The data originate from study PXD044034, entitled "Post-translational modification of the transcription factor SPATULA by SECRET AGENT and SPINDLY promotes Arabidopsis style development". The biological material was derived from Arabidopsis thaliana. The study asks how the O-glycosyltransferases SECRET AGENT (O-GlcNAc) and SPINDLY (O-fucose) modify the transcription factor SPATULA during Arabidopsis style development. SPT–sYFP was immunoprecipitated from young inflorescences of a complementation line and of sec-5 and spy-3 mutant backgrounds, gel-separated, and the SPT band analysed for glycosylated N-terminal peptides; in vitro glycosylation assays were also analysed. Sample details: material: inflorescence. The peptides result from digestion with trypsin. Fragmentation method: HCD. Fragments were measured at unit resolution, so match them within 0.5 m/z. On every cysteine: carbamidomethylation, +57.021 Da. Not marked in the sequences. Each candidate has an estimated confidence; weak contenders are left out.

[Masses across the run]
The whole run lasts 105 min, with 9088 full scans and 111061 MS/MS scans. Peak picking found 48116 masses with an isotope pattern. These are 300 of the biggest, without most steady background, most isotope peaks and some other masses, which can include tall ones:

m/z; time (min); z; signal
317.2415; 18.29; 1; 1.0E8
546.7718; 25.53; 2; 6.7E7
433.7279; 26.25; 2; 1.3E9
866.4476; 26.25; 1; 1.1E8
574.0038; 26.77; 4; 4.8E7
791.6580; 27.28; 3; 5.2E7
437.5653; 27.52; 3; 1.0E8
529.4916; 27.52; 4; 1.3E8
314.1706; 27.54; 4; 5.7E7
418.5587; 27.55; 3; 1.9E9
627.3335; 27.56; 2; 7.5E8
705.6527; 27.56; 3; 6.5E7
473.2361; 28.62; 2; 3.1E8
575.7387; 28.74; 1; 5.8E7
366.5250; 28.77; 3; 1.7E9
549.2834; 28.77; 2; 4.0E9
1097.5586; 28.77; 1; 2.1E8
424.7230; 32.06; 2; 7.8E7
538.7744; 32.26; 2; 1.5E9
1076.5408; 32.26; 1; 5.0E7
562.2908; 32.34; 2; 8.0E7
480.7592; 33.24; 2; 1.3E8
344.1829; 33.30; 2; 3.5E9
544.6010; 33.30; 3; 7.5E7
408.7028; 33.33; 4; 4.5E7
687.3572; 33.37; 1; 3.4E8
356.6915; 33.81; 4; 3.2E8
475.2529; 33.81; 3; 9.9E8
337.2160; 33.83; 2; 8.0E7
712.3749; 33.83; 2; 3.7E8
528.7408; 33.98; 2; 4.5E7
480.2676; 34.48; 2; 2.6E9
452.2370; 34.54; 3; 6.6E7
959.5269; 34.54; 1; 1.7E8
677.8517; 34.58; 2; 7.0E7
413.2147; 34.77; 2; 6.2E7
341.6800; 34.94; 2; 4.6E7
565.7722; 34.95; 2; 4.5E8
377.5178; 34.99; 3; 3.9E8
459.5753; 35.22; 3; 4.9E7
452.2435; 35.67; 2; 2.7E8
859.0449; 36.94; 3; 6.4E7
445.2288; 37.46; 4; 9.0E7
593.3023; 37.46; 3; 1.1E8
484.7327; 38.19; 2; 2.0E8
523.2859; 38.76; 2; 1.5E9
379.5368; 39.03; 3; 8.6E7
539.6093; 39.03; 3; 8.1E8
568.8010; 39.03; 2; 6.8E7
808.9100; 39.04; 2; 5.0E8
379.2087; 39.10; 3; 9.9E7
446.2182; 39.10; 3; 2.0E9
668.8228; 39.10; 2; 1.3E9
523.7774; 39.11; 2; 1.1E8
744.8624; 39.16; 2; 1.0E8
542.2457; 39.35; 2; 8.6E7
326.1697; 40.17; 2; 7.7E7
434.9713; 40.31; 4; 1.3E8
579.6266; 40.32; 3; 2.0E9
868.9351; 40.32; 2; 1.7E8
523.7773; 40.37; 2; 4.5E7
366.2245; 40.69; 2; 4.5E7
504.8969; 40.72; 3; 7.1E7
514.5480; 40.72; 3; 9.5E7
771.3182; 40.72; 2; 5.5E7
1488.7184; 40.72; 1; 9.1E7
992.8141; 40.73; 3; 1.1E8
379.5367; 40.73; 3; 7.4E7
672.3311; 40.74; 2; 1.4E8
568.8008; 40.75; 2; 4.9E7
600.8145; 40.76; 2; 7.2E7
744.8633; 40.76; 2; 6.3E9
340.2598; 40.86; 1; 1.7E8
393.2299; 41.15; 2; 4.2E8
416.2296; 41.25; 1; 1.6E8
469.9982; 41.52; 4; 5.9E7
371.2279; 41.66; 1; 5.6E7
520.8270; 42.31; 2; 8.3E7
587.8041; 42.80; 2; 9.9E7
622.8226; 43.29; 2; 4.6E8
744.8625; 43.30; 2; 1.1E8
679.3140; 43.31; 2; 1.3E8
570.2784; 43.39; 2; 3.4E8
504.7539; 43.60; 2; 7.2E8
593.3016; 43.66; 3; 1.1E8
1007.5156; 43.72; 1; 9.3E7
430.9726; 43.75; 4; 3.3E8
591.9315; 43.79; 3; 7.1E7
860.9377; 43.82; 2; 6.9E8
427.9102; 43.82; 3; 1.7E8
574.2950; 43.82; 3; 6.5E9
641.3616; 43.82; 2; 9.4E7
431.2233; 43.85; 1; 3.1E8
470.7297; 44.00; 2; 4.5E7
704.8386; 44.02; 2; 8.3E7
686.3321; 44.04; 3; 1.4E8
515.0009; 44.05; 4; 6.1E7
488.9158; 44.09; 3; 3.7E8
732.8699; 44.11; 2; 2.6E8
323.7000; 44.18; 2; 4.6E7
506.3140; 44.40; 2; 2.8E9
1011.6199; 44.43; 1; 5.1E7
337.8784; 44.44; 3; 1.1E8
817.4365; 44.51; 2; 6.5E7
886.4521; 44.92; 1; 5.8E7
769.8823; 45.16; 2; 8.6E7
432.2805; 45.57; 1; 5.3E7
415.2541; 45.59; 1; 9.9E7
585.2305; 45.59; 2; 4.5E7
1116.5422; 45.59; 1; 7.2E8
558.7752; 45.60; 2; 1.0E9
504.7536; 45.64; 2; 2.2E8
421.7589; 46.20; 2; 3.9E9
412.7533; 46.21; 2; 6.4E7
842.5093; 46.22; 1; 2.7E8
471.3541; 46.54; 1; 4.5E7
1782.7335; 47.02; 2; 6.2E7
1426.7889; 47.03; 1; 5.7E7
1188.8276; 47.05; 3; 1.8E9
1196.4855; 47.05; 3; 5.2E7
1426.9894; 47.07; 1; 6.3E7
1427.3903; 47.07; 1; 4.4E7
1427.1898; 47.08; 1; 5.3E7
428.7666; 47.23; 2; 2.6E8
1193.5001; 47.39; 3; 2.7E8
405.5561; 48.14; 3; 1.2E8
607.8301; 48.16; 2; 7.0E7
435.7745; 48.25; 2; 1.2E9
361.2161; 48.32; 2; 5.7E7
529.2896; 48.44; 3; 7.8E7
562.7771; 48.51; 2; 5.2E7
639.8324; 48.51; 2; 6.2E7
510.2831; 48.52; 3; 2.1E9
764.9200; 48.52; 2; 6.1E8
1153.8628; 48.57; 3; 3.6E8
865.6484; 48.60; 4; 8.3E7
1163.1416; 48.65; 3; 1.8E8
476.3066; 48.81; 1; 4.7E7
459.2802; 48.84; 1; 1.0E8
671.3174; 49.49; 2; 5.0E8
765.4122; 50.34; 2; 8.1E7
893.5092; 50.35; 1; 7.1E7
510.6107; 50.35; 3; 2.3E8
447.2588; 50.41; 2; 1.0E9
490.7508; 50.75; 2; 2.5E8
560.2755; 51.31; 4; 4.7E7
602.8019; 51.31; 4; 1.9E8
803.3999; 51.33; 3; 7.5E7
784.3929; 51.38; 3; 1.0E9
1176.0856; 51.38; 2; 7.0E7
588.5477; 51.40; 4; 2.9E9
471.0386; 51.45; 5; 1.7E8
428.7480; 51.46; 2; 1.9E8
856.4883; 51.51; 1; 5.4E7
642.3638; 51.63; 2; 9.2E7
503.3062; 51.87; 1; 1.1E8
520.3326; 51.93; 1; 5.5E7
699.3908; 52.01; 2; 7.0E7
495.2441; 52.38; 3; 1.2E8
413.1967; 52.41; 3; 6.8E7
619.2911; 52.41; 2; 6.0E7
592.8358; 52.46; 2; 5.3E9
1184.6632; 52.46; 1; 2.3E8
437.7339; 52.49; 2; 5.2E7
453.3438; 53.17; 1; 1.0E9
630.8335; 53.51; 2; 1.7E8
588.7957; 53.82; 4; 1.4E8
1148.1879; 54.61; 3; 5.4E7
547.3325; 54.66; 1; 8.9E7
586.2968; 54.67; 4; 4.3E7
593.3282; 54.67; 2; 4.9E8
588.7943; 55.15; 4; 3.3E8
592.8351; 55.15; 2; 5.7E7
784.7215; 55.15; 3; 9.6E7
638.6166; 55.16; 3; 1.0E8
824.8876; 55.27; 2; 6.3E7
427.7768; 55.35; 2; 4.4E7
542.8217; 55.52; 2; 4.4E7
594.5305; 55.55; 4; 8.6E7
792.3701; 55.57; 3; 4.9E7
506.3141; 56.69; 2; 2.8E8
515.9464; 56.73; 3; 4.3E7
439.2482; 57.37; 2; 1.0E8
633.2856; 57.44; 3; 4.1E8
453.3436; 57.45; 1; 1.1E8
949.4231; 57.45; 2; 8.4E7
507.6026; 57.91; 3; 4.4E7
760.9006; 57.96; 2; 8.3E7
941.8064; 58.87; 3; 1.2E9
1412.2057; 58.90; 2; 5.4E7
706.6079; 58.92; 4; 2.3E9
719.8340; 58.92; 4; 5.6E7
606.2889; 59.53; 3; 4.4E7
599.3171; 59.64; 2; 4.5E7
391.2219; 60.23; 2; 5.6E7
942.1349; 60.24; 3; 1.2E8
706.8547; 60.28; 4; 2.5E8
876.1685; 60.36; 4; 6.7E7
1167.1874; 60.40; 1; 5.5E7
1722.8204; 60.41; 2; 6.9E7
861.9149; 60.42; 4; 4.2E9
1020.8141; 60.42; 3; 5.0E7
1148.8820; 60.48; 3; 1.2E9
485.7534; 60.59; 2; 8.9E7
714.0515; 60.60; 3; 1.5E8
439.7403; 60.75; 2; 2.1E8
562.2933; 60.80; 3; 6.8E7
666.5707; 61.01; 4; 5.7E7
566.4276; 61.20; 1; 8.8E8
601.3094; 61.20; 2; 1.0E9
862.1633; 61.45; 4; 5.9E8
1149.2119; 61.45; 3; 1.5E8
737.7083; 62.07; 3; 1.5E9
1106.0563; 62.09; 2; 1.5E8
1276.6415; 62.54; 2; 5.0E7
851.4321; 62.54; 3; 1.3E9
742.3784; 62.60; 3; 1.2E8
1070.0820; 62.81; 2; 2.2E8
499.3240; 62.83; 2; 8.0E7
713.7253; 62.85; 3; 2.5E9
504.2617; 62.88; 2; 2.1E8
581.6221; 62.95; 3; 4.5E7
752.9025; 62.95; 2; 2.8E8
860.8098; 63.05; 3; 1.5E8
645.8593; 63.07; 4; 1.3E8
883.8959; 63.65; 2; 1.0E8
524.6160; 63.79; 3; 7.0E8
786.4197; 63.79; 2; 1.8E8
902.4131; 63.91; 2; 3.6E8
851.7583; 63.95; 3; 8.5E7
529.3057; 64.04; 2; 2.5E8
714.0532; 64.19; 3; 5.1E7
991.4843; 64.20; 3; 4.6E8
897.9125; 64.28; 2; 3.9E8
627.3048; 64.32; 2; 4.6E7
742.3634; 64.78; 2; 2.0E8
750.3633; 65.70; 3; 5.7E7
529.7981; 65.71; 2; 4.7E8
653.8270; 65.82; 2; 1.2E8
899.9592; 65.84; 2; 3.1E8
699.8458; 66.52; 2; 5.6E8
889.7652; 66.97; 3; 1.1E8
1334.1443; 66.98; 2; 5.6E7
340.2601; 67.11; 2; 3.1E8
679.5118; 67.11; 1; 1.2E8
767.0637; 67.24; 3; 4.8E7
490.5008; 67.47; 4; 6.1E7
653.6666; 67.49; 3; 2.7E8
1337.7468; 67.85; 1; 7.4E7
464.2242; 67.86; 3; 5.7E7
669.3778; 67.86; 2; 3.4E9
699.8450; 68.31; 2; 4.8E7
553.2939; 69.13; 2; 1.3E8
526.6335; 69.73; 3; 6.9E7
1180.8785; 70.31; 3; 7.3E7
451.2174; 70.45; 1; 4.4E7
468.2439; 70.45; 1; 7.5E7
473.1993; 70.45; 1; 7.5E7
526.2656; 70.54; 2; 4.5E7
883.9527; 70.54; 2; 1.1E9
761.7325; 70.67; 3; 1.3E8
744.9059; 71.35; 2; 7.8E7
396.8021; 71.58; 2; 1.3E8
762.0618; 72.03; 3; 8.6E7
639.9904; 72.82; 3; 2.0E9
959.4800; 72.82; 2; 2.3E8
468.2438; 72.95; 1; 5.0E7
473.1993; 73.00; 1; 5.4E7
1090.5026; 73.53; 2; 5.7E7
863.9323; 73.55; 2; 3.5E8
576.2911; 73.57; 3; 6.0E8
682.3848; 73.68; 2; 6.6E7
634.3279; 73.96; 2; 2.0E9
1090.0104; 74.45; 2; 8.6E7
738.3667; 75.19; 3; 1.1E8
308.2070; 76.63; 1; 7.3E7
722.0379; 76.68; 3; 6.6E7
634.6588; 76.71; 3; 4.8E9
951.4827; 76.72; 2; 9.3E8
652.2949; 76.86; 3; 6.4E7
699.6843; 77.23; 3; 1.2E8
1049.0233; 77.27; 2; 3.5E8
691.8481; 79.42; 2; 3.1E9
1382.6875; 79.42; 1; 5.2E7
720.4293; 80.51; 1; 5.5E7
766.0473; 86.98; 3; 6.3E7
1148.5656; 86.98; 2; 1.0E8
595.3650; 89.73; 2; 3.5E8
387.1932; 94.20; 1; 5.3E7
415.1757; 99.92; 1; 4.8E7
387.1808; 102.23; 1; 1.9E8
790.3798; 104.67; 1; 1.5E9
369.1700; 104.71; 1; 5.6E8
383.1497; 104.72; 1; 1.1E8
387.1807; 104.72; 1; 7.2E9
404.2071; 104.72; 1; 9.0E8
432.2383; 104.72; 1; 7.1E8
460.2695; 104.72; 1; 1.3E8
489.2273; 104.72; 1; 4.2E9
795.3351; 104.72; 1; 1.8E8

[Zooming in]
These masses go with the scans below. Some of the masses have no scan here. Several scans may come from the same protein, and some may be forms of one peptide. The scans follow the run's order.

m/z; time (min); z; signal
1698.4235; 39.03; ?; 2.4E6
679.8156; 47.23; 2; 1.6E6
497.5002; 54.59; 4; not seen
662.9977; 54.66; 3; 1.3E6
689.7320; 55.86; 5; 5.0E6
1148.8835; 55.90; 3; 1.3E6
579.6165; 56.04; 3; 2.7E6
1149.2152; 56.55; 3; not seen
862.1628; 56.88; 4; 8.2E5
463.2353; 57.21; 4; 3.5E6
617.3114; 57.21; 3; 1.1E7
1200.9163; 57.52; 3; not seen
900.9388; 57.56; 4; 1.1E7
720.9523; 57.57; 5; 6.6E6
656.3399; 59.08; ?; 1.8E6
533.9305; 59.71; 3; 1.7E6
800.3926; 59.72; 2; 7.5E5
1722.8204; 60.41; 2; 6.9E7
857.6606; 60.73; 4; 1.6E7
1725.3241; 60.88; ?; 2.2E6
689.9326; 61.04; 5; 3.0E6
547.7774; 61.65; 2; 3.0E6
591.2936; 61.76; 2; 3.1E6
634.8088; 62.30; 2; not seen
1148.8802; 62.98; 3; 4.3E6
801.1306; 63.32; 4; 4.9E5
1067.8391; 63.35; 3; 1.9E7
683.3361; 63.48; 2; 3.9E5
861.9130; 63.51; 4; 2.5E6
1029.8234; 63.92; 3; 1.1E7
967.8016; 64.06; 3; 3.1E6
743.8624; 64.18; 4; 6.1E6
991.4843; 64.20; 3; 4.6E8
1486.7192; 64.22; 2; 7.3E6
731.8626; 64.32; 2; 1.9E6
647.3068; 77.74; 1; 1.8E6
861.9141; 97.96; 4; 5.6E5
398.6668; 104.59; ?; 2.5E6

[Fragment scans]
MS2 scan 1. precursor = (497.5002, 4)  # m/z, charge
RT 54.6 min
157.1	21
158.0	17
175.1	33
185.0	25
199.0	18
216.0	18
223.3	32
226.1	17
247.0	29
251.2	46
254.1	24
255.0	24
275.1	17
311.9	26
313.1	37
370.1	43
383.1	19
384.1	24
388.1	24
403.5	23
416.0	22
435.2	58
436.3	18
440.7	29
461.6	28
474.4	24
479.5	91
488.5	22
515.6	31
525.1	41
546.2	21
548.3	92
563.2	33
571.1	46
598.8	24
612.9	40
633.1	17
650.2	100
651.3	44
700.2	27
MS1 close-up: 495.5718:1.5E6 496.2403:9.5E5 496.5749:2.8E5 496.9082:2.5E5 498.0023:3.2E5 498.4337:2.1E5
Assigned peaks: {"175.1": "y1", "251.2": "b2", "388.1": "b3", "435.2": "y3", "436.3": "y3 isotope", "525.1": "b4", "546.2": "y4-NH3", "548.3": "b10++", "563.2": "y4", "612.9": "b11++", "650.2": "y5", "651.3": "y5 isotope"}
Possible peptides: {"HLHHPPSSSDEISQFLR": "99%"}

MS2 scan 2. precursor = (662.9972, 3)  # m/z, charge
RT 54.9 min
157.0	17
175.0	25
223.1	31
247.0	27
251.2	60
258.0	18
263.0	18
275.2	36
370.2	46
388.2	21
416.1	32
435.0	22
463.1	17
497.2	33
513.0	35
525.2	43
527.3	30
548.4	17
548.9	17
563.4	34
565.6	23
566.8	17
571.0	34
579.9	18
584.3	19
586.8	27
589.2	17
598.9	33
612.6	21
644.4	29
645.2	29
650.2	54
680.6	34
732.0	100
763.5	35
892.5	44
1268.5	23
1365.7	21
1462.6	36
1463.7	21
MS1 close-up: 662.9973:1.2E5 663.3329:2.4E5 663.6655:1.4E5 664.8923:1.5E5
The same neutral mass as scan 1, in a different charge state and at about the same time. Shared peaks include that scan's b3, b4, b10++, b11++, y1, y3, y4 and y5.
Assigned peaks: {"157.0": "y1-H2O", "175.0": "y1", "223.1": "a2", "251.2": "b2", "263.0": "b4++", "370.2": "b3-H2O", "388.2": "b3", "435.0": "y3", "525.2": "b4", "548.4": "b10++", "563.4": "y4", "579.9": "y15+++", "612.6": "b11++", "650.2": "y5", "732.0": "y13++", "763.5": "y6", "892.5": "y7", "1268.5": "y11", "1365.7": "y12", "1462.6": "y13", "1463.7": "y13 isotope"}
Possible peptides: {"HLHHPPSSSDEISQFLR": "99%"}

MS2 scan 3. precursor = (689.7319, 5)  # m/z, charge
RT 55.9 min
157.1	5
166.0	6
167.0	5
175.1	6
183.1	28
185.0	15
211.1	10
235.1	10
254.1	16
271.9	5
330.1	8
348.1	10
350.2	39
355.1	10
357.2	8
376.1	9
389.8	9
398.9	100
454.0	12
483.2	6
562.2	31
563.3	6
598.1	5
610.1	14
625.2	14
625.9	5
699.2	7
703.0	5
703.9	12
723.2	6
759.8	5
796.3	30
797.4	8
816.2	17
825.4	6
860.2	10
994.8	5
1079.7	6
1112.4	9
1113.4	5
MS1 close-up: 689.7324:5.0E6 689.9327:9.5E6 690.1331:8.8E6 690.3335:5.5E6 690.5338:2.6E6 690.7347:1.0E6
Assigned peaks: {"254.1": "b3-H2O", "271.9": "b3", "350.2": "y6++", "357.2": "a4", "376.1": "y3", "398.9": "y7++", "562.2": "y5", "563.3": "y5 isotope", "625.2": "y12++ or y19-H2O+++", "699.2": "y6", "796.3": "y7", "797.4": "y7 isotope", "860.2": "y17++", "1112.4": "y11", "1113.4": "y11 isotope"}
Possible peptides: {"SSPLPSYYSPATTTTTASLIGVHGSGDPHADNSR": "90%"}

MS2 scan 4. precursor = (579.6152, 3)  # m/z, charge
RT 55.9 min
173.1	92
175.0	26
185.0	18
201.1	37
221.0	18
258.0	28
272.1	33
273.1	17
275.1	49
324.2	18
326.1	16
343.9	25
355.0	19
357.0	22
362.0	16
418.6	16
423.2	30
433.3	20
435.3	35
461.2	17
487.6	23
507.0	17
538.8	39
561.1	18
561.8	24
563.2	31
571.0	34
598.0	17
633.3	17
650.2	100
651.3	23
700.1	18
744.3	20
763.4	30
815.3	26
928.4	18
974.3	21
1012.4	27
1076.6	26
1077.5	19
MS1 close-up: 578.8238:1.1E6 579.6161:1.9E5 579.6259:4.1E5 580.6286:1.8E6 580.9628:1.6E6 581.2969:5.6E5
Against scan 2, the neutral mass is about 250.15 Da lighter. Shared peaks include that scan's y1, y3, y4, y5 and y6. Moved by the same mass, divided by the ion's charge: that scan's b4 to 275.1 (b2 here), b10++ to 423.2 (b8++ here), b11++ to 487.6 (b9++ here).
Assigned peaks: {"175.0": "y1", "275.1": "b2", "423.2": "b8++", "435.3": "y3", "487.6": "b9++", "538.8": "y9-H2O++", "563.2": "y4", "633.3": "y5-NH3", "650.2": "y5", "651.3": "y5 isotope", "763.4": "y6", "974.3": "b9"}
Possible peptides: {"HHPPSSSDEISQFLR": "99%"}

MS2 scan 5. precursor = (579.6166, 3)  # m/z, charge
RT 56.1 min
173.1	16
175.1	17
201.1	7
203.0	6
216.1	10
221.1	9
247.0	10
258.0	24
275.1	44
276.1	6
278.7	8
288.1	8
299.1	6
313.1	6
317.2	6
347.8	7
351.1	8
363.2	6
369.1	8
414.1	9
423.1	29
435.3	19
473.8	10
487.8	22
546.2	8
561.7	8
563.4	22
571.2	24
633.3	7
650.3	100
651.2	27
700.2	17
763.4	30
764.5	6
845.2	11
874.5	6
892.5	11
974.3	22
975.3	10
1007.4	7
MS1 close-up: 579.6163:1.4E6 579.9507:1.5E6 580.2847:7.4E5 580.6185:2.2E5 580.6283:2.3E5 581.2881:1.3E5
Same precursor as scan 4 and at about the same time. Recurring here: scan 4's b8++, b9, b9++, y1, y3, y4, y5 and y6.
Assigned peaks: {"175.1": "y1", "247.0": "a2", "258.0": "b2-NH3", "275.1": "b2", "278.7": "b5++", "288.1": "y2", "414.1": "b8-H2O++", "423.1": "b8++", "435.3": "y3", "487.8": "b9++", "546.2": "y4-NH3", "563.4": "y4", "633.3": "y5-NH3", "650.3": "y5", "651.2": "y5 isotope", "763.4": "y6", "764.5": "y6 isotope", "845.2": "b8", "874.5": "y7-H2O", "892.5": "y7", "974.3": "b9", "975.3": "b9 isotope", "1007.4": "y8"}
Possible peptides: {"HHPPSSSDEISQFLR": "99%"}

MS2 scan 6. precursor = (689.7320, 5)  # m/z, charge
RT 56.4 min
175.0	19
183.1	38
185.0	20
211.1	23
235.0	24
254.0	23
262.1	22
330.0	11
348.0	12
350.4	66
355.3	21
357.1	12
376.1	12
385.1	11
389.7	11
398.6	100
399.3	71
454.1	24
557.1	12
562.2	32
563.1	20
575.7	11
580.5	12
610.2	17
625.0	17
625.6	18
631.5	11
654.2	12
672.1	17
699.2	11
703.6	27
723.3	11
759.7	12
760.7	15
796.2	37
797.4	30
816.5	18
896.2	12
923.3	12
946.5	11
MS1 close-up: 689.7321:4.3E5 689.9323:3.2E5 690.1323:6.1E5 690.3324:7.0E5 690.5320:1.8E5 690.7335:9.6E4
The same precursor as scan 3. Shared peaks include that scan's y3, y5, y6, y6++, y7 and y7++.
Assigned peaks: {"175.0": "y1 or b2", "254.0": "b3-H2O", "262.1": "y2", "350.4": "y6++", "376.1": "y3", "385.1": "b4", "398.6": "y7++", "562.2": "y5", "699.2": "y6", "796.2": "y7", "816.5": "y16++", "946.5": "y19++"}
Possible peptides: {"SSPLPSYYSPATTTTTASLIGVHGSGDPHADNSR": "90%"}

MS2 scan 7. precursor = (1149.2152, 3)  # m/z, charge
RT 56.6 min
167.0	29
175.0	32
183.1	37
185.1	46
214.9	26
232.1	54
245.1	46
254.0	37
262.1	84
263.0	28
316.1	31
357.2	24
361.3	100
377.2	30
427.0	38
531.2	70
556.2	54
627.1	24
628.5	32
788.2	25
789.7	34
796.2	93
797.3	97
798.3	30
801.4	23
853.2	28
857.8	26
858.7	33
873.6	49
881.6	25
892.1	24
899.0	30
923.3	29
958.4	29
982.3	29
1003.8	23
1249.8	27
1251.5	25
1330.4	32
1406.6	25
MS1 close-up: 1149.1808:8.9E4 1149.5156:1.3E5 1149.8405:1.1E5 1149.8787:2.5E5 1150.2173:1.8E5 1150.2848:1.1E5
Assigned peaks: {"175.0": "y1 or b2", "245.1": "y2-NH3", "254.0": "b3-H2O", "262.1": "y2", "357.2": "a4", "377.2": "y3", "789.7": "y24+++", "797.3": "y7", "798.3": "y7 isotope", "982.3": "b9", "1251.5": "b12", "1406.6": "y14"}
Possible peptides: {"SSPLPSYYSPATTTTTASLIGVHGSGDPHADN[Deamidated]SR": "40%", "SSPLPSYYSPATTTTTASLIGVHGSGDPHADNSR at M+1": "15%"}

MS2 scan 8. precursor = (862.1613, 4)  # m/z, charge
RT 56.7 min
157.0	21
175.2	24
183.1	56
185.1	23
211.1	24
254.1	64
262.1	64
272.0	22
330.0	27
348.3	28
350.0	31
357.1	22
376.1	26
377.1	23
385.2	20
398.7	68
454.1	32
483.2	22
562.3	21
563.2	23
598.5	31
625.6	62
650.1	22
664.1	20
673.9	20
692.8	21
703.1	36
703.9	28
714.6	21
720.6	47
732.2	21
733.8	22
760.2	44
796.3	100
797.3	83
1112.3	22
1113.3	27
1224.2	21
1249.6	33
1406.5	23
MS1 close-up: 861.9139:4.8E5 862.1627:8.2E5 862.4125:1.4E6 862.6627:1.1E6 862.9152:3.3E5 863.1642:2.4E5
Assigned peaks: {"157.0": "b2-H2O or y1-H2O", "175.2": "y1 or b2", "254.1": "b3-H2O", "262.1": "y2", "272.0": "b3", "357.1": "a4", "377.1": "y3", "385.2": "b4", "563.2": "y5", "732.2": "b7", "760.2": "y15++ or y23-H2O+++", "797.3": "y7", "1113.3": "y11", "1406.5": "y14"}
Possible peptides: {"SSPLPSYYSPATTTTTASLIGVHGSGDPHADN[Deamidated]SR": "60%", "SSPLPSYYSPATTTTTASLIGVHGSGDPHADNSR at M+1": "20%"}

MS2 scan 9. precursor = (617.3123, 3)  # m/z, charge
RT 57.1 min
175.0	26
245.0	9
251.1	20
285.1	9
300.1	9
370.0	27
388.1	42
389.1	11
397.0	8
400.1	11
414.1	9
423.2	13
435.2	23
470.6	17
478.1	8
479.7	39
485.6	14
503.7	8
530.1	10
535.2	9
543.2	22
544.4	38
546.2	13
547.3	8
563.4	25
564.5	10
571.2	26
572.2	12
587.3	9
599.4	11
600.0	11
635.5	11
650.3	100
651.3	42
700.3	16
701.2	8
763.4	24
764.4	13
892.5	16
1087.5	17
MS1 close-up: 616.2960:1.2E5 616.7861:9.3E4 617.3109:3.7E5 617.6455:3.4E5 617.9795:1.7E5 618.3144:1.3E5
Against scan 5, this peptide measures about 113.09 Da heavier. Shared peaks include scan 5's y1, y3, y4, y5, y6 and y7. Shifted by that mass, divided by the ion's charge: that scan's b2 to 388.1 (b3 here), b8++ to 479.7 (b9++ here), b9 to 1087.5 (b10 here), b9++ to 544.4 (b10++ here).
Assigned peaks: {"175.0": "y1", "251.1": "b2", "388.1": "b3", "389.1": "b3 isotope", "435.2": "y3", "479.7": "b9++", "535.2": "b10-H2O++", "544.4": "b10++", "563.4": "y4", "564.5": "y4 isotope", "650.3": "y5", "651.3": "y5 isotope", "763.4": "y6", "764.4": "y6 isotope", "892.5": "y7", "1087.5": "b10"}
Possible peptides: {"LHHPPSSSDEISQFLR": "99%"}

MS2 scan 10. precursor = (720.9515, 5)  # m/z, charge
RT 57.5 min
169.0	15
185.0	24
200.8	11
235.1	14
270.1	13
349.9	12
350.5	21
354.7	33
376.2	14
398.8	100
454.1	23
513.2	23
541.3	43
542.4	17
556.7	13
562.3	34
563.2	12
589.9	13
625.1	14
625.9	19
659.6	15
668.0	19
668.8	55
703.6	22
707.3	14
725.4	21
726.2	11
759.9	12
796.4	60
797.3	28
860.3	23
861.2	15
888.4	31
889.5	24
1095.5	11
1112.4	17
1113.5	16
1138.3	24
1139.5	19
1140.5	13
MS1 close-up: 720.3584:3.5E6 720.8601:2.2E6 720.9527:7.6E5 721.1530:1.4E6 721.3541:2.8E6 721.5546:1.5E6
Relative to scan 6, this peptide measures about 156.10 Da heavier. The peaks in common include that scan's y3, y5, y7 and y7++. Shifted by that mass: scan 6's b4 to 541.3 (b5 here).
Assigned peaks: {"376.2": "y3", "398.8": "y7++", "541.3": "b5", "542.4": "b5 isotope", "556.7": "y11++", "562.3": "y5", "563.2": "y5 isotope", "707.3": "b7-H2O", "725.4": "b7", "726.2": "b7 isotope", "759.9": "y15++ or y23-H2O+++", "796.4": "y7", "797.3": "y7 isotope", "888.4": "b8", "1112.4": "y11"}
Possible peptides: {"RSSPLPSYYSPATTTTTASLIGVHGSGDPHADNSR": "90%"}

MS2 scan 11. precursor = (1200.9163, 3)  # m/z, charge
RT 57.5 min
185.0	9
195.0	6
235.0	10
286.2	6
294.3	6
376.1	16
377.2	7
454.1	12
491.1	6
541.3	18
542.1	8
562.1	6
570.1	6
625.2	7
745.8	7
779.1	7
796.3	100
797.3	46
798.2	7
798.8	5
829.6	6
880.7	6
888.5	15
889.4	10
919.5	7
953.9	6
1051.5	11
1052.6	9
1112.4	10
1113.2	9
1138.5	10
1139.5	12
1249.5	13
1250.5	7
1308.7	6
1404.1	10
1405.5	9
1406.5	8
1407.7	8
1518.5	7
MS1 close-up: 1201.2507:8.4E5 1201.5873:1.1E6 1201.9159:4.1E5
The same neutral mass as scan 10, in a different charge state and at about the same time. The peaks in common include scan 10's b5, b8, y3, y5, y7 and y11.
Assigned peaks: {"376.1": "y3", "491.1": "y4", "541.3": "b5", "542.1": "b5 isotope", "562.1": "y5", "796.3": "y7", "797.3": "y7 isotope", "888.5": "b8", "889.4": "b8 isotope", "1051.5": "b9", "1112.4": "y11", "1138.5": "b10", "1139.5": "y23-NH3++ or y23-H2O++", "1249.5": "y12", "1250.5": "y12 isotope", "1405.5": "y14", "1406.5": "y14 isotope", "1518.5": "y15"}
Possible peptides: {"RSSPLPSYYSPATTTTTASLIGVHGSGDPHADNSR": "90%"}

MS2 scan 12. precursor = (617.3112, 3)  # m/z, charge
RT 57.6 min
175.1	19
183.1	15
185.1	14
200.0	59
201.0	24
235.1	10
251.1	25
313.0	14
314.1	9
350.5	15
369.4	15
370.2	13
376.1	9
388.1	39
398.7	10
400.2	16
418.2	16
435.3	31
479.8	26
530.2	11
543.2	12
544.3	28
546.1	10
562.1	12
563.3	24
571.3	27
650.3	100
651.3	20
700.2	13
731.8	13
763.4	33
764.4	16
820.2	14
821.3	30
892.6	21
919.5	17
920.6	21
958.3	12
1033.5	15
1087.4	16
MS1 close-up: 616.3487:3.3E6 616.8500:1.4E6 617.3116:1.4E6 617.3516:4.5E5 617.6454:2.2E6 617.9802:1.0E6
The same precursor as scan 9. Shared peaks include that scan's b10, b10++, y1, y3, y4, y5, y6 and y7.
Assigned peaks: {"175.1": "y1", "251.1": "b2", "388.1": "b3", "418.2": "y3-NH3", "435.3": "y3", "479.8": "b9++", "544.3": "b10++", "563.3": "y4", "650.3": "y5", "651.3": "y5 isotope", "731.8": "y13++", "763.4": "y6", "764.4": "y6 isotope", "892.6": "y7", "958.3": "b9", "1087.4": "b10"}
Possible peptides: {"LHHPPSSSDEISQFLR": "99%"}

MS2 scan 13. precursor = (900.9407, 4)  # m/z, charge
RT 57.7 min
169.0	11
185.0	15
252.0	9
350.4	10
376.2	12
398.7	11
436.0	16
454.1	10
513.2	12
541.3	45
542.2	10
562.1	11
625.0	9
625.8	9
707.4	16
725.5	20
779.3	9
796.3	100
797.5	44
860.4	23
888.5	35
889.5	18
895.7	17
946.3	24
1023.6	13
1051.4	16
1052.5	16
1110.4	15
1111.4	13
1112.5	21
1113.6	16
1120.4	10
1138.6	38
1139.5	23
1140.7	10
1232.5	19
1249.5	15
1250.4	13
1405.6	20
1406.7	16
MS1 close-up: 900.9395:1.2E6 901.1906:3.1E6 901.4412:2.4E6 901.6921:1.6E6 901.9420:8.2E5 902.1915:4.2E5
The same neutral mass as scan 11, at another charge and at about the same time. Shared peaks include scan 11's b9, b10, y3, y5, y7, y11, y12 and y14.
Assigned peaks: {"376.2": "y3", "398.7": "y7++", "541.3": "b5", "542.2": "b5 isotope", "562.1": "y5", "707.4": "b7-H2O", "725.5": "b7", "779.3": "y7-NH3", "796.3": "y7", "797.5": "y7 isotope", "860.4": "y17++ or a8", "888.5": "b8", "889.5": "b8 isotope", "946.3": "y19++", "1051.4": "b9", "1112.5": "y11", "1113.6": "y11 isotope", "1138.6": "b10", "1139.5": "b10 isotope", "1232.5": "y25++ or y12-NH3", "1249.5": "y12", "1250.4": "y12 isotope", "1405.6": "y14", "1406.7": "y14 isotope"}
Possible peptides: {"RSSPLPSYYSPATTTTTASLIGVHGSGDPHADNSR": "90%"}

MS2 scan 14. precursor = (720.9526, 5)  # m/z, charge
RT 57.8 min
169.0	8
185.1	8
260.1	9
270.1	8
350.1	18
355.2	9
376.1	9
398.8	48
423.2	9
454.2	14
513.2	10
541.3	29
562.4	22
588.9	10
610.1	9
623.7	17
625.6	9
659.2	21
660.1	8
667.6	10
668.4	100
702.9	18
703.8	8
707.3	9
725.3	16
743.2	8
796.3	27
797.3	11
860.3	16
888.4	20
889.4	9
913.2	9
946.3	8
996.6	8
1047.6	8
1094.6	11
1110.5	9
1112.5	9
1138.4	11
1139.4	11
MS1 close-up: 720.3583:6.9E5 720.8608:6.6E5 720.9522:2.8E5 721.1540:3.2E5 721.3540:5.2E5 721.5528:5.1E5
The same neutral mass as scan 11, in a different charge state and at about the same time. The peaks in common include that scan's b5, b8, b10, y3, y5, y7 and y11.
Assigned peaks: {"350.1": "y6++", "376.1": "y3", "398.8": "y7++", "541.3": "b5", "562.4": "y5", "707.3": "b7-H2O", "725.3": "b7", "796.3": "y7", "797.3": "y7 isotope", "860.3": "y17++ or a8", "888.4": "b8", "889.4": "b8 isotope", "946.3": "y19++", "996.6": "y20++", "1110.5": "a10", "1112.5": "y11", "1138.4": "b10"}
Possible peptides: {"RSSPLPSYYSPATTTTTASLIGVHGSGDPHADNSR": "90%"}

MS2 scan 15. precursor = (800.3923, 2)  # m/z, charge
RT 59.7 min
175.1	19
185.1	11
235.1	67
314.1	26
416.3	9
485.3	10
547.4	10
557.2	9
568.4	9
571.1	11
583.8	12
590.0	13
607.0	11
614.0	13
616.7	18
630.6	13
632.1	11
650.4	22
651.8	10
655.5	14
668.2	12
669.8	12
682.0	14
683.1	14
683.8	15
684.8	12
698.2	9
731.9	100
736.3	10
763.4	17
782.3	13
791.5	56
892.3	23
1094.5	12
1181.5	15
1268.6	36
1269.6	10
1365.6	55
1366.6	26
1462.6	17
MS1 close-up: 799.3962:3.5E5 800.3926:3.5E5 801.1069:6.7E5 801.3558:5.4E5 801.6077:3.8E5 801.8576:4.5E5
Compared with scan 4, this peptide measures about 137.05 Da lighter. Shared peaks include scan 4's y1, y5 and y6.
Assigned peaks: {"175.1": "y1", "235.1": "b2", "314.1": "b3-H2O", "650.4": "y5", "683.8": "y12++", "731.9": "y13++", "763.4": "y6", "791.5": "parent-H2O++", "1094.5": "y9", "1181.5": "y10", "1268.6": "y11", "1269.6": "y11 isotope", "1365.6": "y12", "1366.6": "y12 isotope", "1462.6": "y13"}
Possible peptides: {"HPPSSSDEISQFLR": "99%"}

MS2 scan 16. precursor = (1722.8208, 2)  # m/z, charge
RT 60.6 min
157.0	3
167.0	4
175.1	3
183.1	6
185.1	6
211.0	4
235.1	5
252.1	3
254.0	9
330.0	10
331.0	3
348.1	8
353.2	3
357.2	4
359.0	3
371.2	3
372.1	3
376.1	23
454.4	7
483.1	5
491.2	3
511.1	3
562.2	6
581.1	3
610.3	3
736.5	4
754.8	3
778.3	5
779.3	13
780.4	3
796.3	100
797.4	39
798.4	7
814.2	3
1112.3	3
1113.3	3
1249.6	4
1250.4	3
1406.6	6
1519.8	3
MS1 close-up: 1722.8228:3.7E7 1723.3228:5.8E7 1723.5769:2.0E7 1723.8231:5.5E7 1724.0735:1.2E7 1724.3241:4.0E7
The same neutral mass as scan 6, at another charge, but 4 min later. Shared peaks include that scan's y3, y5 and y7.
Assigned peaks: {"254.0": "b3-H2O", "357.2": "a4", "359.0": "y3-NH3", "376.1": "y3", "491.2": "y4", "562.2": "y5", "778.3": "y7-H2O", "779.3": "y7-NH3", "780.4": "y7-NH3 isotope", "796.3": "y7", "797.4": "y7 isotope", "1112.3": "y11", "1249.6": "y12", "1250.4": "y12 isotope"}
Possible peptides: {"SSPLPSYYSPATTTTTASLIGVHGSGDPHADNSR": "60%"}

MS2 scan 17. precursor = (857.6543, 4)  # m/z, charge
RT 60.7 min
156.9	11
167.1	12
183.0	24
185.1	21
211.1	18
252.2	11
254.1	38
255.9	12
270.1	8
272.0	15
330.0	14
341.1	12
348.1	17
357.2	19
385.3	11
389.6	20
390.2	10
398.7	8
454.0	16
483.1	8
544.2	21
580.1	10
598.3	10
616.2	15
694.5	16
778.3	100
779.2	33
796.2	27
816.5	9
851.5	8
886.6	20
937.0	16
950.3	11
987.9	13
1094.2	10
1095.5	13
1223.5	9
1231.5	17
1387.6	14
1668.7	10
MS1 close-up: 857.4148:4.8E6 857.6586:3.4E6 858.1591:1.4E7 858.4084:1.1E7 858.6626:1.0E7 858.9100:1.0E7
Assigned peaks: nothing assigned
Possible peptides: not identified

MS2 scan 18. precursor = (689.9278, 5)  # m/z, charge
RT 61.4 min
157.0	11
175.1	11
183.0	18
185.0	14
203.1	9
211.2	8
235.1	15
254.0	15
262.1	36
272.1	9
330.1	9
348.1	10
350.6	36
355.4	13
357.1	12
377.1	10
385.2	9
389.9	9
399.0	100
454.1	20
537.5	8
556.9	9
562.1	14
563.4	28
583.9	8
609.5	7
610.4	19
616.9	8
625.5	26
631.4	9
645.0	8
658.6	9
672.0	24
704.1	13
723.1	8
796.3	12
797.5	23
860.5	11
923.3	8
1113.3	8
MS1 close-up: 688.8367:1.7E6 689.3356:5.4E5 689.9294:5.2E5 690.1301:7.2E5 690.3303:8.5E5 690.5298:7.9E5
Compared with scan 6, this peptide measures about 0.98 Da heavier. Shared peaks include that scan's b4, y2, y6++ and y7++.
Assigned peaks: {"157.0": "b2-H2O or y1-H2O", "175.1": "y1 or b2", "254.0": "b3-H2O", "262.1": "y2", "272.1": "b3", "350.6": "y6++", "377.1": "y3", "385.2": "b4", "399.0": "y7++", "631.4": "y19+++", "704.1": "y14++", "860.5": "y17++", "1113.3": "y11"}
Possible peptides: {"SSPLPSYYSPATTTTTASLIGVHGSGDPHADN[Deamidated]SR": "90%"}

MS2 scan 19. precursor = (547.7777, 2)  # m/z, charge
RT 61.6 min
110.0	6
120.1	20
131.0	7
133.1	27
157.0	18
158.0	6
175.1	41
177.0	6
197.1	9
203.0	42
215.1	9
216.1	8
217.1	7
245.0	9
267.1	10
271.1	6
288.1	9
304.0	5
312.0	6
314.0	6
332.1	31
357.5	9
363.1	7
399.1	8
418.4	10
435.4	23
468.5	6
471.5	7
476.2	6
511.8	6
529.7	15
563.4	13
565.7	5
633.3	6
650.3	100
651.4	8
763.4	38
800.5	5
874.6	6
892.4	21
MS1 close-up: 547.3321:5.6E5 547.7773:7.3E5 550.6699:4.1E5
Relative to scan 4, this peptide measures about 642.28 Da lighter. The peaks in common include that scan's y3, y4, y5 and y6. Shifted by that mass: that scan's b9 to 332.1 (b3 here).
Assigned peaks: {"120.1": "immonium F", "157.0": "y1-H2O", "175.1": "y1 or a2", "203.0": "b2", "271.1": "y2-NH3", "288.1": "y2", "304.0": "a3", "314.0": "b3-H2O", "332.1": "b3", "435.4": "y3", "563.4": "y4", "633.3": "y5-NH3", "650.3": "y5", "651.4": "y5 isotope", "763.4": "y6", "874.6": "y7-H2O", "892.4": "y7"}
Possible peptides: {"SDEISQFLR": "99%"}

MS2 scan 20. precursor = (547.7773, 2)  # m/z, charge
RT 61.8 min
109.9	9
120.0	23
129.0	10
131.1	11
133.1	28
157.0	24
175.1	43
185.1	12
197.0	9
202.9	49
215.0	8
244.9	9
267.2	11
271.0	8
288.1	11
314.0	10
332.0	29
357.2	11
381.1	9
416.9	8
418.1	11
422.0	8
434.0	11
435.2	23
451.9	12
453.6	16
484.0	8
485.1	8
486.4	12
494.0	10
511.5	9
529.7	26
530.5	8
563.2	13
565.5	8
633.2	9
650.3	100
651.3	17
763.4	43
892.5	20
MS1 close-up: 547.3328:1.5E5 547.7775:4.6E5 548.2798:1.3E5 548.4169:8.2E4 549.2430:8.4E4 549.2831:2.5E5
The same precursor as scan 19 and at about the same time. Recurring here: scan 19's b2, b3, y2, y3, y4, y5, y6 and y7.
Assigned peaks: {"120.0": "immonium F", "157.0": "y1-H2O", "175.1": "y1", "202.9": "b2", "271.0": "y2-NH3", "288.1": "y2", "314.0": "b3-H2O", "332.0": "b3", "435.2": "y3", "563.2": "y4", "650.3": "y5", "651.3": "y5 isotope", "763.4": "y6", "892.5": "y7"}
Possible peptides: {"SDEISQFLR": "99%"}

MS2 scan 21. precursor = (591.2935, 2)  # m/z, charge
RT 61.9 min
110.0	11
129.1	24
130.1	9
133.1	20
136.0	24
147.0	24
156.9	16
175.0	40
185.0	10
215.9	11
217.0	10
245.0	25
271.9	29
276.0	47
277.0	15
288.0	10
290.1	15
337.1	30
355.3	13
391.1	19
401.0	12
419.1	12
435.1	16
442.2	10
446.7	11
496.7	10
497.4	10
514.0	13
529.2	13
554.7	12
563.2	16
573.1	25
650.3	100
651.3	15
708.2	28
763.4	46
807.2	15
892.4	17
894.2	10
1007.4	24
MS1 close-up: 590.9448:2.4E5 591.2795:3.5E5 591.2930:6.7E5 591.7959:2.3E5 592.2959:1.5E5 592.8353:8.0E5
Relative to scan 19, the neutral mass is about 87.03 Da heavier. Recurring here: scan 19's y2, y3, y4, y5, y6 and y7. Shifted by that mass: that scan's b2 to 290.1 (b3 here), b3 to 419.1 (b4 here).
Assigned peaks: {"147.0": "a2", "156.9": "b2-H2O", "175.0": "y1 or b2", "288.0": "y2", "290.1": "b3", "391.1": "a4", "401.0": "b4-H2O", "419.1": "b4", "435.1": "y3", "446.7": "y7++", "514.0": "b5-H2O", "563.2": "y4", "650.3": "y5", "651.3": "y5 isotope", "763.4": "y6", "892.4": "y7", "894.2": "b8", "1007.4": "y8 or b9"}
Possible peptides: {"SSDEISQFLR": "99%"}

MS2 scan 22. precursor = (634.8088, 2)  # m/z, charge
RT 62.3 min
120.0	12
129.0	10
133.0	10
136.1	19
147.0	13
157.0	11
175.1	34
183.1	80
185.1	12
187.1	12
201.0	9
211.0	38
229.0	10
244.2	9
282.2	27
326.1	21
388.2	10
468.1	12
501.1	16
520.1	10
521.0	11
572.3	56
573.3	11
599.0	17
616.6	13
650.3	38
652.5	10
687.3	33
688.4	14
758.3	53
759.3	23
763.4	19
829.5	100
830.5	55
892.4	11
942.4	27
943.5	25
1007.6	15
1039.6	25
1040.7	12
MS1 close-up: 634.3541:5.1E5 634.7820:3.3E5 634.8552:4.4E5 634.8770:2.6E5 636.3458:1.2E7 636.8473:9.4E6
Against scan 21, this peptide measures about 87.03 Da heavier. Recurring here: scan 21's y5, y6 and y7.
Assigned peaks: {"120.0": "immonium F", "147.0": "a2", "157.0": "b2-H2O or y1-H2O", "175.1": "y1 or b2", "244.2": "b3-H2O", "650.3": "y5", "763.4": "y6", "892.4": "y7", "1007.6": "y8"}
Possible peptides: {"SSSDEISQFLR": "99%"}

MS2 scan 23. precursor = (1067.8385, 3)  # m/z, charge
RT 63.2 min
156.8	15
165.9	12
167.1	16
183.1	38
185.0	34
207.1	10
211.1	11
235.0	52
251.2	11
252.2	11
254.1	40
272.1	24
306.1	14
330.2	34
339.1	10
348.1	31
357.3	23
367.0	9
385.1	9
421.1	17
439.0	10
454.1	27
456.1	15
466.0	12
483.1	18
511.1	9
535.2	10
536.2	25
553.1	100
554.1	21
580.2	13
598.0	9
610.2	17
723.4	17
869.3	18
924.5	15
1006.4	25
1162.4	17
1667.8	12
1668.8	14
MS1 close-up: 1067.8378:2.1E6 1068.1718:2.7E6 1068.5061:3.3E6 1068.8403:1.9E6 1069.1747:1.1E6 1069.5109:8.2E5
Against scan 3, the neutral mass is about 243.13 Da lighter. Recurring here: scan 3's b3. Shifted by that mass: scan 3's y6 to 456.1 (y4 here), y7 to 553.1 (y5 here), y11 to 869.3 (y9 here).
Assigned peaks: {"254.1": "b3-H2O", "272.1": "b3", "385.1": "b4", "454.1": "a5", "456.1": "y4", "535.2": "y5-H2O", "536.2": "y5-NH3", "553.1": "y5", "554.1": "y5 isotope", "869.3": "y9", "1006.4": "y10", "1162.4": "y12"}
Possible peptides: {"SSPLPSYYSPATTTTTASLIGVHGSGDPHADN": "60%"}

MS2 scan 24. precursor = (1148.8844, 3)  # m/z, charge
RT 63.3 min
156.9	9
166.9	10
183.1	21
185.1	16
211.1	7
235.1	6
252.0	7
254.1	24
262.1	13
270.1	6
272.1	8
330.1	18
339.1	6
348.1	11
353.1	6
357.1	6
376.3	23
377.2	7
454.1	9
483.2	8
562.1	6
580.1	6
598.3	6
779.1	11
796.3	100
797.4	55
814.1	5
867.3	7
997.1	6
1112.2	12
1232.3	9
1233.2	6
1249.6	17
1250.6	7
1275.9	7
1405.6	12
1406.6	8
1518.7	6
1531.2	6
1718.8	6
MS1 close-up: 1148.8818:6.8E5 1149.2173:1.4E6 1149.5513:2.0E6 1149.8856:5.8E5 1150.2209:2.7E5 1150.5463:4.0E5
The same neutral mass as scan 6, in a different charge state, but 7 min later. Recurring here: scan 6's y2, y3, y5 and y7.
Assigned peaks: {"156.9": "b2-H2O or y1-H2O", "254.1": "b3-H2O", "262.1": "y2", "272.1": "b3", "357.1": "a4", "376.3": "y3", "377.2": "y3 isotope", "562.1": "y5", "796.3": "y7", "797.4": "y7 isotope", "1232.3": "y25++", "1249.6": "y12", "1250.6": "y12 isotope", "1275.9": "y26++", "1405.6": "y14", "1406.6": "y14 isotope", "1518.7": "y15", "1531.2": "y30++", "1718.8": "y17"}
Possible peptides: {"SSPLPSYYSPATTTTTASLIGVHGSGDPHADNSR": "90%"}

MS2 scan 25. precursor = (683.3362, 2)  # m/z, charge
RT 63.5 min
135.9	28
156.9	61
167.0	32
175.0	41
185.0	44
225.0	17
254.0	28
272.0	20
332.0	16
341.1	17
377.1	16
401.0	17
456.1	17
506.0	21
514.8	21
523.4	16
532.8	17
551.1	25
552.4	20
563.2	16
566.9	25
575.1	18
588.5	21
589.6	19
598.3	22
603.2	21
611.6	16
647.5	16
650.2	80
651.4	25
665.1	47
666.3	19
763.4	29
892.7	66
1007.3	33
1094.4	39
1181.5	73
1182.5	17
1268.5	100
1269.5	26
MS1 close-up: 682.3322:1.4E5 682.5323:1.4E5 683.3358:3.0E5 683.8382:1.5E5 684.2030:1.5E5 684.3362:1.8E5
Compared with scan 22, the neutral mass is about 97.05 Da heavier. Shared peaks include scan 22's y5, y6 and y8.
Assigned peaks: {"156.9": "a2 or y1-H2O", "167.0": "b2-H2O", "175.0": "y1", "185.0": "b2", "254.0": "b3-H2O", "272.0": "b3", "341.1": "b4-H2O", "456.1": "b5-H2O", "563.2": "y4", "575.1": "a6", "603.2": "b6", "650.2": "y5", "651.4": "y5 isotope", "763.4": "y6", "1007.3": "y8", "1094.4": "y9", "1181.5": "y10", "1182.5": "y10 isotope", "1268.5": "y11", "1269.5": "y11 isotope"}
Possible peptides: {"PSSSDEISQFLR": "99%"}

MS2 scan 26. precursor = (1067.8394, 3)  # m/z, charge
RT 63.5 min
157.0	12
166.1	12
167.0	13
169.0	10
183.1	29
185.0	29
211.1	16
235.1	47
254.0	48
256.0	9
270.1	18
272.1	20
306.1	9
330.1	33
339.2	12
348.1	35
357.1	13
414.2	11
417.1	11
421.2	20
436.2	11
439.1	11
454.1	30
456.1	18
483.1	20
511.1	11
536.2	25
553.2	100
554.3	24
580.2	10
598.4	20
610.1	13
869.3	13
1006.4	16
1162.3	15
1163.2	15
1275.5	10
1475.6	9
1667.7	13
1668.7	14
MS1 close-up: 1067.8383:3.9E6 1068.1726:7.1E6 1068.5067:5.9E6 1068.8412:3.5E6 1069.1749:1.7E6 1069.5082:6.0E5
Against scan 3, the neutral mass is about 243.13 Da lighter. The peaks in common include that scan's b3. Moved by the same mass: scan 3's y6 to 456.1 (y4 here), y7 to 553.2 (y5 here), y11 to 869.3 (y9 here).
Assigned peaks: {"157.0": "b2-H2O", "254.0": "b3-H2O", "272.1": "b3", "357.1": "a4", "439.1": "y4-NH3", "456.1": "y4", "536.2": "y5-NH3", "553.2": "y5", "554.3": "y5 isotope", "869.3": "y9", "1006.4": "y10", "1162.3": "y12", "1275.5": "y13", "1475.6": "y15"}
Possible peptides: {"SSPLPSYYSPATTTTTASLIGVHGSGDPHADN": "90%"}

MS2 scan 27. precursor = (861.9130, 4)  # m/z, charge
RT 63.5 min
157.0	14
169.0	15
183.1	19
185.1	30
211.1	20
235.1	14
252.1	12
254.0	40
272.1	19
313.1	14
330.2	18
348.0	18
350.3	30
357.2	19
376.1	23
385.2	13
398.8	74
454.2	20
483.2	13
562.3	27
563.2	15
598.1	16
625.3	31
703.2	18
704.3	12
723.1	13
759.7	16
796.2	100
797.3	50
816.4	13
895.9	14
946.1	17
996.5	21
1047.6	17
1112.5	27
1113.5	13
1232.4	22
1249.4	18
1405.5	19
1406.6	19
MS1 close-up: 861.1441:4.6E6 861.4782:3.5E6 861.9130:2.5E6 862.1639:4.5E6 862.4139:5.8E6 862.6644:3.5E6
Same neutral mass as scan 3, in a different charge state, but 8 min later. Recurring here: that scan's b3, y3, y5, y6++, y7, y7++ and y11.
Assigned peaks: {"157.0": "b2-H2O or y1-H2O", "254.0": "b3-H2O", "272.1": "b3", "350.3": "y6++", "357.2": "a4", "376.1": "y3", "385.2": "b4", "398.8": "y7++", "454.2": "a5", "562.3": "y5", "625.3": "y12++", "703.2": "y14++", "759.7": "y15++ or y23-H2O+++", "796.2": "y7", "797.3": "y7 isotope", "816.4": "y16++", "895.9": "y18++", "946.1": "y19++", "996.5": "y20++", "1112.5": "y11", "1113.5": "y11 isotope", "1232.4": "y25++ or y12-NH3", "1249.4": "y12", "1405.5": "y14", "1406.6": "y14 isotope"}
Possible peptides: {"SSPLPSYYSPATTTTTASLIGVHGSGDPHADNSR": "90%"}

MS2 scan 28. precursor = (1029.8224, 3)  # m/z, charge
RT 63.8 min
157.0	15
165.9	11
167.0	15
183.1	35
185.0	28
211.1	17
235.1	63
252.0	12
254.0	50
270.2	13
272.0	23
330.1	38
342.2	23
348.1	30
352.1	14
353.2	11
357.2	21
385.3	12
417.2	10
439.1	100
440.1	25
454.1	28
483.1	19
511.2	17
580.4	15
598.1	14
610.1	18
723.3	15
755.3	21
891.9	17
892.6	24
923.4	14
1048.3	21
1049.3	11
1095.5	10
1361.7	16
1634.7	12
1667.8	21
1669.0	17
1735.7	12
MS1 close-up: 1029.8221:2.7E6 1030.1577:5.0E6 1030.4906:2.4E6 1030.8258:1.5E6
Against scan 26, this peptide measures about 114.05 Da lighter. Shared peaks include scan 26's b3. Shifted by that mass: that scan's y4 to 342.2 (y3 here), y5 to 439.1 (y4 here), y9 to 755.3 (y8 here), y10 to 892.6 (y9 here), y12 to 1048.3 (y11 here).
Assigned peaks: {"157.0": "b2-H2O", "254.0": "b3-H2O", "272.0": "b3", "342.2": "y3", "357.2": "a4", "385.3": "b4", "439.1": "y4", "440.1": "y4 isotope", "755.3": "y8", "892.6": "y9", "1048.3": "y11", "1049.3": "y11 isotope", "1361.7": "y14", "1634.7": "y17", "1735.7": "y18"}
Possible peptides: {"SSPLPSYYSPATTTTTASLIGVHGSGDPHAD": "90%"}

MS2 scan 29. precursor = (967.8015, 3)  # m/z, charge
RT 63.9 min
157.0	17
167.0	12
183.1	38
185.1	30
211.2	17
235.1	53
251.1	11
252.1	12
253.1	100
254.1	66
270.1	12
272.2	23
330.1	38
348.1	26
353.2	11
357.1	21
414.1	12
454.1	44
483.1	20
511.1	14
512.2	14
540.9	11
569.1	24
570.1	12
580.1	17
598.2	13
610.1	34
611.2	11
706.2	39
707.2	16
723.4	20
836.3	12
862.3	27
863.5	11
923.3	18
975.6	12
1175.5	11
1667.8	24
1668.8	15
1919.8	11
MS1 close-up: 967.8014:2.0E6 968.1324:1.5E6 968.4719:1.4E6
Against scan 28, this peptide measures about 186.06 Da lighter. Recurring here: scan 28's b3. Moved by the same mass: that scan's y4 to 253.1 (y2 here), y8 to 569.1 (y6 here), y9 to 706.2 (y7 here), y11 to 862.3 (y9 here), y14 to 1175.5 (y12 here).
Assigned peaks: {"157.0": "b2-H2O", "235.1": "y2-H2O", "253.1": "y2", "272.2": "b3", "357.1": "a4", "512.2": "y5", "569.1": "y6", "570.1": "y6 isotope", "706.2": "y7", "707.2": "y7 isotope", "862.3": "y9", "863.5": "y9 isotope", "975.6": "y10", "1175.5": "y12", "1919.8": "y20"}
Possible peptides: {"SSPLPSYYSPATTTTTASLIGVHGSGDPH": "90%"}

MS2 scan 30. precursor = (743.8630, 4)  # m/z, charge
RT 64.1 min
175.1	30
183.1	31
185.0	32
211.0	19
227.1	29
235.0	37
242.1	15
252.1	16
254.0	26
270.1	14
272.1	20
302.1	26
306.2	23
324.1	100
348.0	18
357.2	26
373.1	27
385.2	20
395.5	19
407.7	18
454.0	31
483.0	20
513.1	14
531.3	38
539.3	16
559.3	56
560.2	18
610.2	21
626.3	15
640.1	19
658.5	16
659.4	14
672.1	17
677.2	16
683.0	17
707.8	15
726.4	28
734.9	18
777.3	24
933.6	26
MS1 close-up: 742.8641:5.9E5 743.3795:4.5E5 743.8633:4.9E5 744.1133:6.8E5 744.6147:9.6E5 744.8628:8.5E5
Against scan 29, the neutral mass is about 71.04 Da heavier. Shared peaks include that scan's b3. Shifted by that mass: scan 29's y2 to 324.1 (y3 here), y7 to 777.3 (y8 here).
Assigned peaks: {"175.1": "b2", "227.1": "y2", "254.0": "b3-H2O", "272.1": "b3", "306.2": "y3-H2O", "324.1": "y3", "385.2": "b4", "777.3": "y8"}
Possible peptides: {"SSPLPSYYSPATTTTTASLIGVHGSGDPHA": "90%"}

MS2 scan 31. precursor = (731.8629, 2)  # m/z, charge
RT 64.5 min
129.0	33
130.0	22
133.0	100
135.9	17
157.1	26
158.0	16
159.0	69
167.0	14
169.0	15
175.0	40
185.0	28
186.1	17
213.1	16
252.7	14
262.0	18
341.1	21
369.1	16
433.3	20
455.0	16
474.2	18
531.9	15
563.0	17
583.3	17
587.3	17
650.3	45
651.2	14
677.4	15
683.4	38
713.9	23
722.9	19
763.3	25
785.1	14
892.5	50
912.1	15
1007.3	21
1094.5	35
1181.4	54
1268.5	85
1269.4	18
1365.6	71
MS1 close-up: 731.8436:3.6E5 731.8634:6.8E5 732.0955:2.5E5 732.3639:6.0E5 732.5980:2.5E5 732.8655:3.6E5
Against scan 25, the neutral mass is about 97.05 Da heavier. Shared peaks include that scan's y1, y4, y5, y6, y8, y9, y10 and y11. Shifted by that mass: scan 25's b3 to 369.1 (b4 here).
Assigned peaks: {"157.1": "y1-H2O", "167.0": "a2", "175.0": "y1", "341.1": "a4", "369.1": "b4", "563.0": "y4", "650.3": "y5", "651.2": "y5 isotope", "683.4": "y12++", "722.9": "parent-H2O++", "763.3": "y6", "892.5": "y7", "1007.3": "y8", "1094.5": "y9", "1181.4": "y10", "1268.5": "y11", "1269.4": "y11 isotope", "1365.6": "y12"}
Possible peptides: {"PPSSSDEISQFLR": "99%"}

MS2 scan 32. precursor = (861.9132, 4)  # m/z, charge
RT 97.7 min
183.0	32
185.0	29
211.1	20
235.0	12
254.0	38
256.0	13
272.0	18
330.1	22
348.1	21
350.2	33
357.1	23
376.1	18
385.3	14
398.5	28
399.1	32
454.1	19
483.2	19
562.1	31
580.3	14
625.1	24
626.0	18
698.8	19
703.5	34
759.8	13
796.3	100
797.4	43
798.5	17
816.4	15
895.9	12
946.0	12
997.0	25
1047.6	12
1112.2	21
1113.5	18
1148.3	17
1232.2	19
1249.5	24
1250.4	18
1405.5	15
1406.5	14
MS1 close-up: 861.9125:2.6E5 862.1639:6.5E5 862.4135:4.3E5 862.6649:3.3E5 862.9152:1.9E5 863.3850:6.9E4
Same neutral mass as scan 6, in a different charge state, but 41 min later. The peaks in common include that scan's b4, y3, y5, y6++, y7, y16++ and y19++.
Assigned peaks: {"254.0": "b3-H2O", "272.0": "b3", "350.2": "y6++", "357.1": "a4", "376.1": "y3", "385.3": "b4", "399.1": "y7++", "562.1": "y5", "625.1": "y12++ or y19-H2O+++", "703.5": "y14++", "759.8": "y15++ or y23-H2O+++", "796.3": "y7", "797.4": "y7 isotope", "816.4": "y16++", "895.9": "y18++", "946.0": "y19++", "1112.2": "y11", "1148.3": "y23++", "1232.2": "y25++", "1249.5": "y12", "1250.4": "y12 isotope", "1405.5": "y14", "1406.5": "y14 isotope"}
Possible peptides: {"SSPLPSYYSPATTTTTASLIGVHGSGDPHADNSR": "90%"}

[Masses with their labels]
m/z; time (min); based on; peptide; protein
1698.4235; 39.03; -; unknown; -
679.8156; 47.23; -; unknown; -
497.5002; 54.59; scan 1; HLHHPPSSSDEISQFLR; SPT
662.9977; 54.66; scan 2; HLHHPPSSSDEISQFLR; SPT
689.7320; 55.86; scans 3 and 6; SSPLPSYYSPATTTTTASLIGVHGSGDPHADNSR; SPT
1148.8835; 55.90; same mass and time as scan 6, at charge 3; SSPLPSYYSPATTTTTASLIGVHGSGDPHADNSR; SPT
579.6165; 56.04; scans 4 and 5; HHPPSSSDEISQFLR; SPT
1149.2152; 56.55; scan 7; SSPLPSYYSPATTTTTASLIGVHGSGDPHADN[Deamidated]SR (only a guess); SPT, if the peptide is right
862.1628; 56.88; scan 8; SSPLPSYYSPATTTTTASLIGVHGSGDPHADN[Deamidated]SR (uncertain); SPT, if the peptide is right
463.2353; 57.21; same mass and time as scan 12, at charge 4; LHHPPSSSDEISQFLR; SPT
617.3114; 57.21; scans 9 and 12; LHHPPSSSDEISQFLR; SPT
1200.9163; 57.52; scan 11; RSSPLPSYYSPATTTTTASLIGVHGSGDPHADNSR; SPT
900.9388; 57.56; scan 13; RSSPLPSYYSPATTTTTASLIGVHGSGDPHADNSR; SPT
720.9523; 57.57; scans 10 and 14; RSSPLPSYYSPATTTTTASLIGVHGSGDPHADNSR; SPT
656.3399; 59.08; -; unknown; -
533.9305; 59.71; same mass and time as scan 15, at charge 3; HPPSSSDEISQFLR; SPT
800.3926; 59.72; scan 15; HPPSSSDEISQFLR; SPT
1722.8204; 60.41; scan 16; SSPLPSYYSPATTTTTASLIGVHGSGDPHADNSR (uncertain); SPT, if the peptide is right
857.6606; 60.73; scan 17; unknown; -
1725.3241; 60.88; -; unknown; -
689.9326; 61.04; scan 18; SSPLPSYYSPATTTTTASLIGVHGSGDPHADN[Deamidated]SR; SPT
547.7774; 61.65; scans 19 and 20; SDEISQFLR; SPT
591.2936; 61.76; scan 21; SSDEISQFLR; SPT
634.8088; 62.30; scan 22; SSSDEISQFLR; SPT
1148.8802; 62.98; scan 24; SSPLPSYYSPATTTTTASLIGVHGSGDPHADNSR; SPT
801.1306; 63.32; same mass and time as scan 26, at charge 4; SSPLPSYYSPATTTTTASLIGVHGSGDPHADN; SPT
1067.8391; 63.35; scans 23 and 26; SSPLPSYYSPATTTTTASLIGVHGSGDPHADN; SPT
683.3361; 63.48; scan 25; PSSSDEISQFLR; SPT
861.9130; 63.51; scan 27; SSPLPSYYSPATTTTTASLIGVHGSGDPHADNSR; SPT
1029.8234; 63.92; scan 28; SSPLPSYYSPATTTTTASLIGVHGSGDPHAD; SPT
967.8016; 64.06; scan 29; SSPLPSYYSPATTTTTASLIGVHGSGDPH; SPT
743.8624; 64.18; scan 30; SSPLPSYYSPATTTTTASLIGVHGSGDPHA; SPT
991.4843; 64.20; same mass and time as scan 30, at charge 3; SSPLPSYYSPATTTTTASLIGVHGSGDPHA; SPT
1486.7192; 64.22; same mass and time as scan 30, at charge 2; SSPLPSYYSPATTTTTASLIGVHGSGDPHA; SPT
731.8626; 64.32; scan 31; PPSSSDEISQFLR; SPT
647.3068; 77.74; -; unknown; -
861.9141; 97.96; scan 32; SSPLPSYYSPATTTTTASLIGVHGSGDPHADNSR; SPT
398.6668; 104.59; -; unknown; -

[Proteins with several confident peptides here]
- Scans 1, 2, 3, 4, 5, 6, 9, 10, 11, 12, 13, 14, 15, 18, 19, 20, 21, 22, 24, 25, 26, 27, 28, 29, 30, 31 and 32: 15 peptides of Transcription factor SPATULA (SPT, Q9FUA4). These scans cover residues 38-54 and 59-93 of its 373 residues. Scans 7, 8, 16 and 23 may belong here too.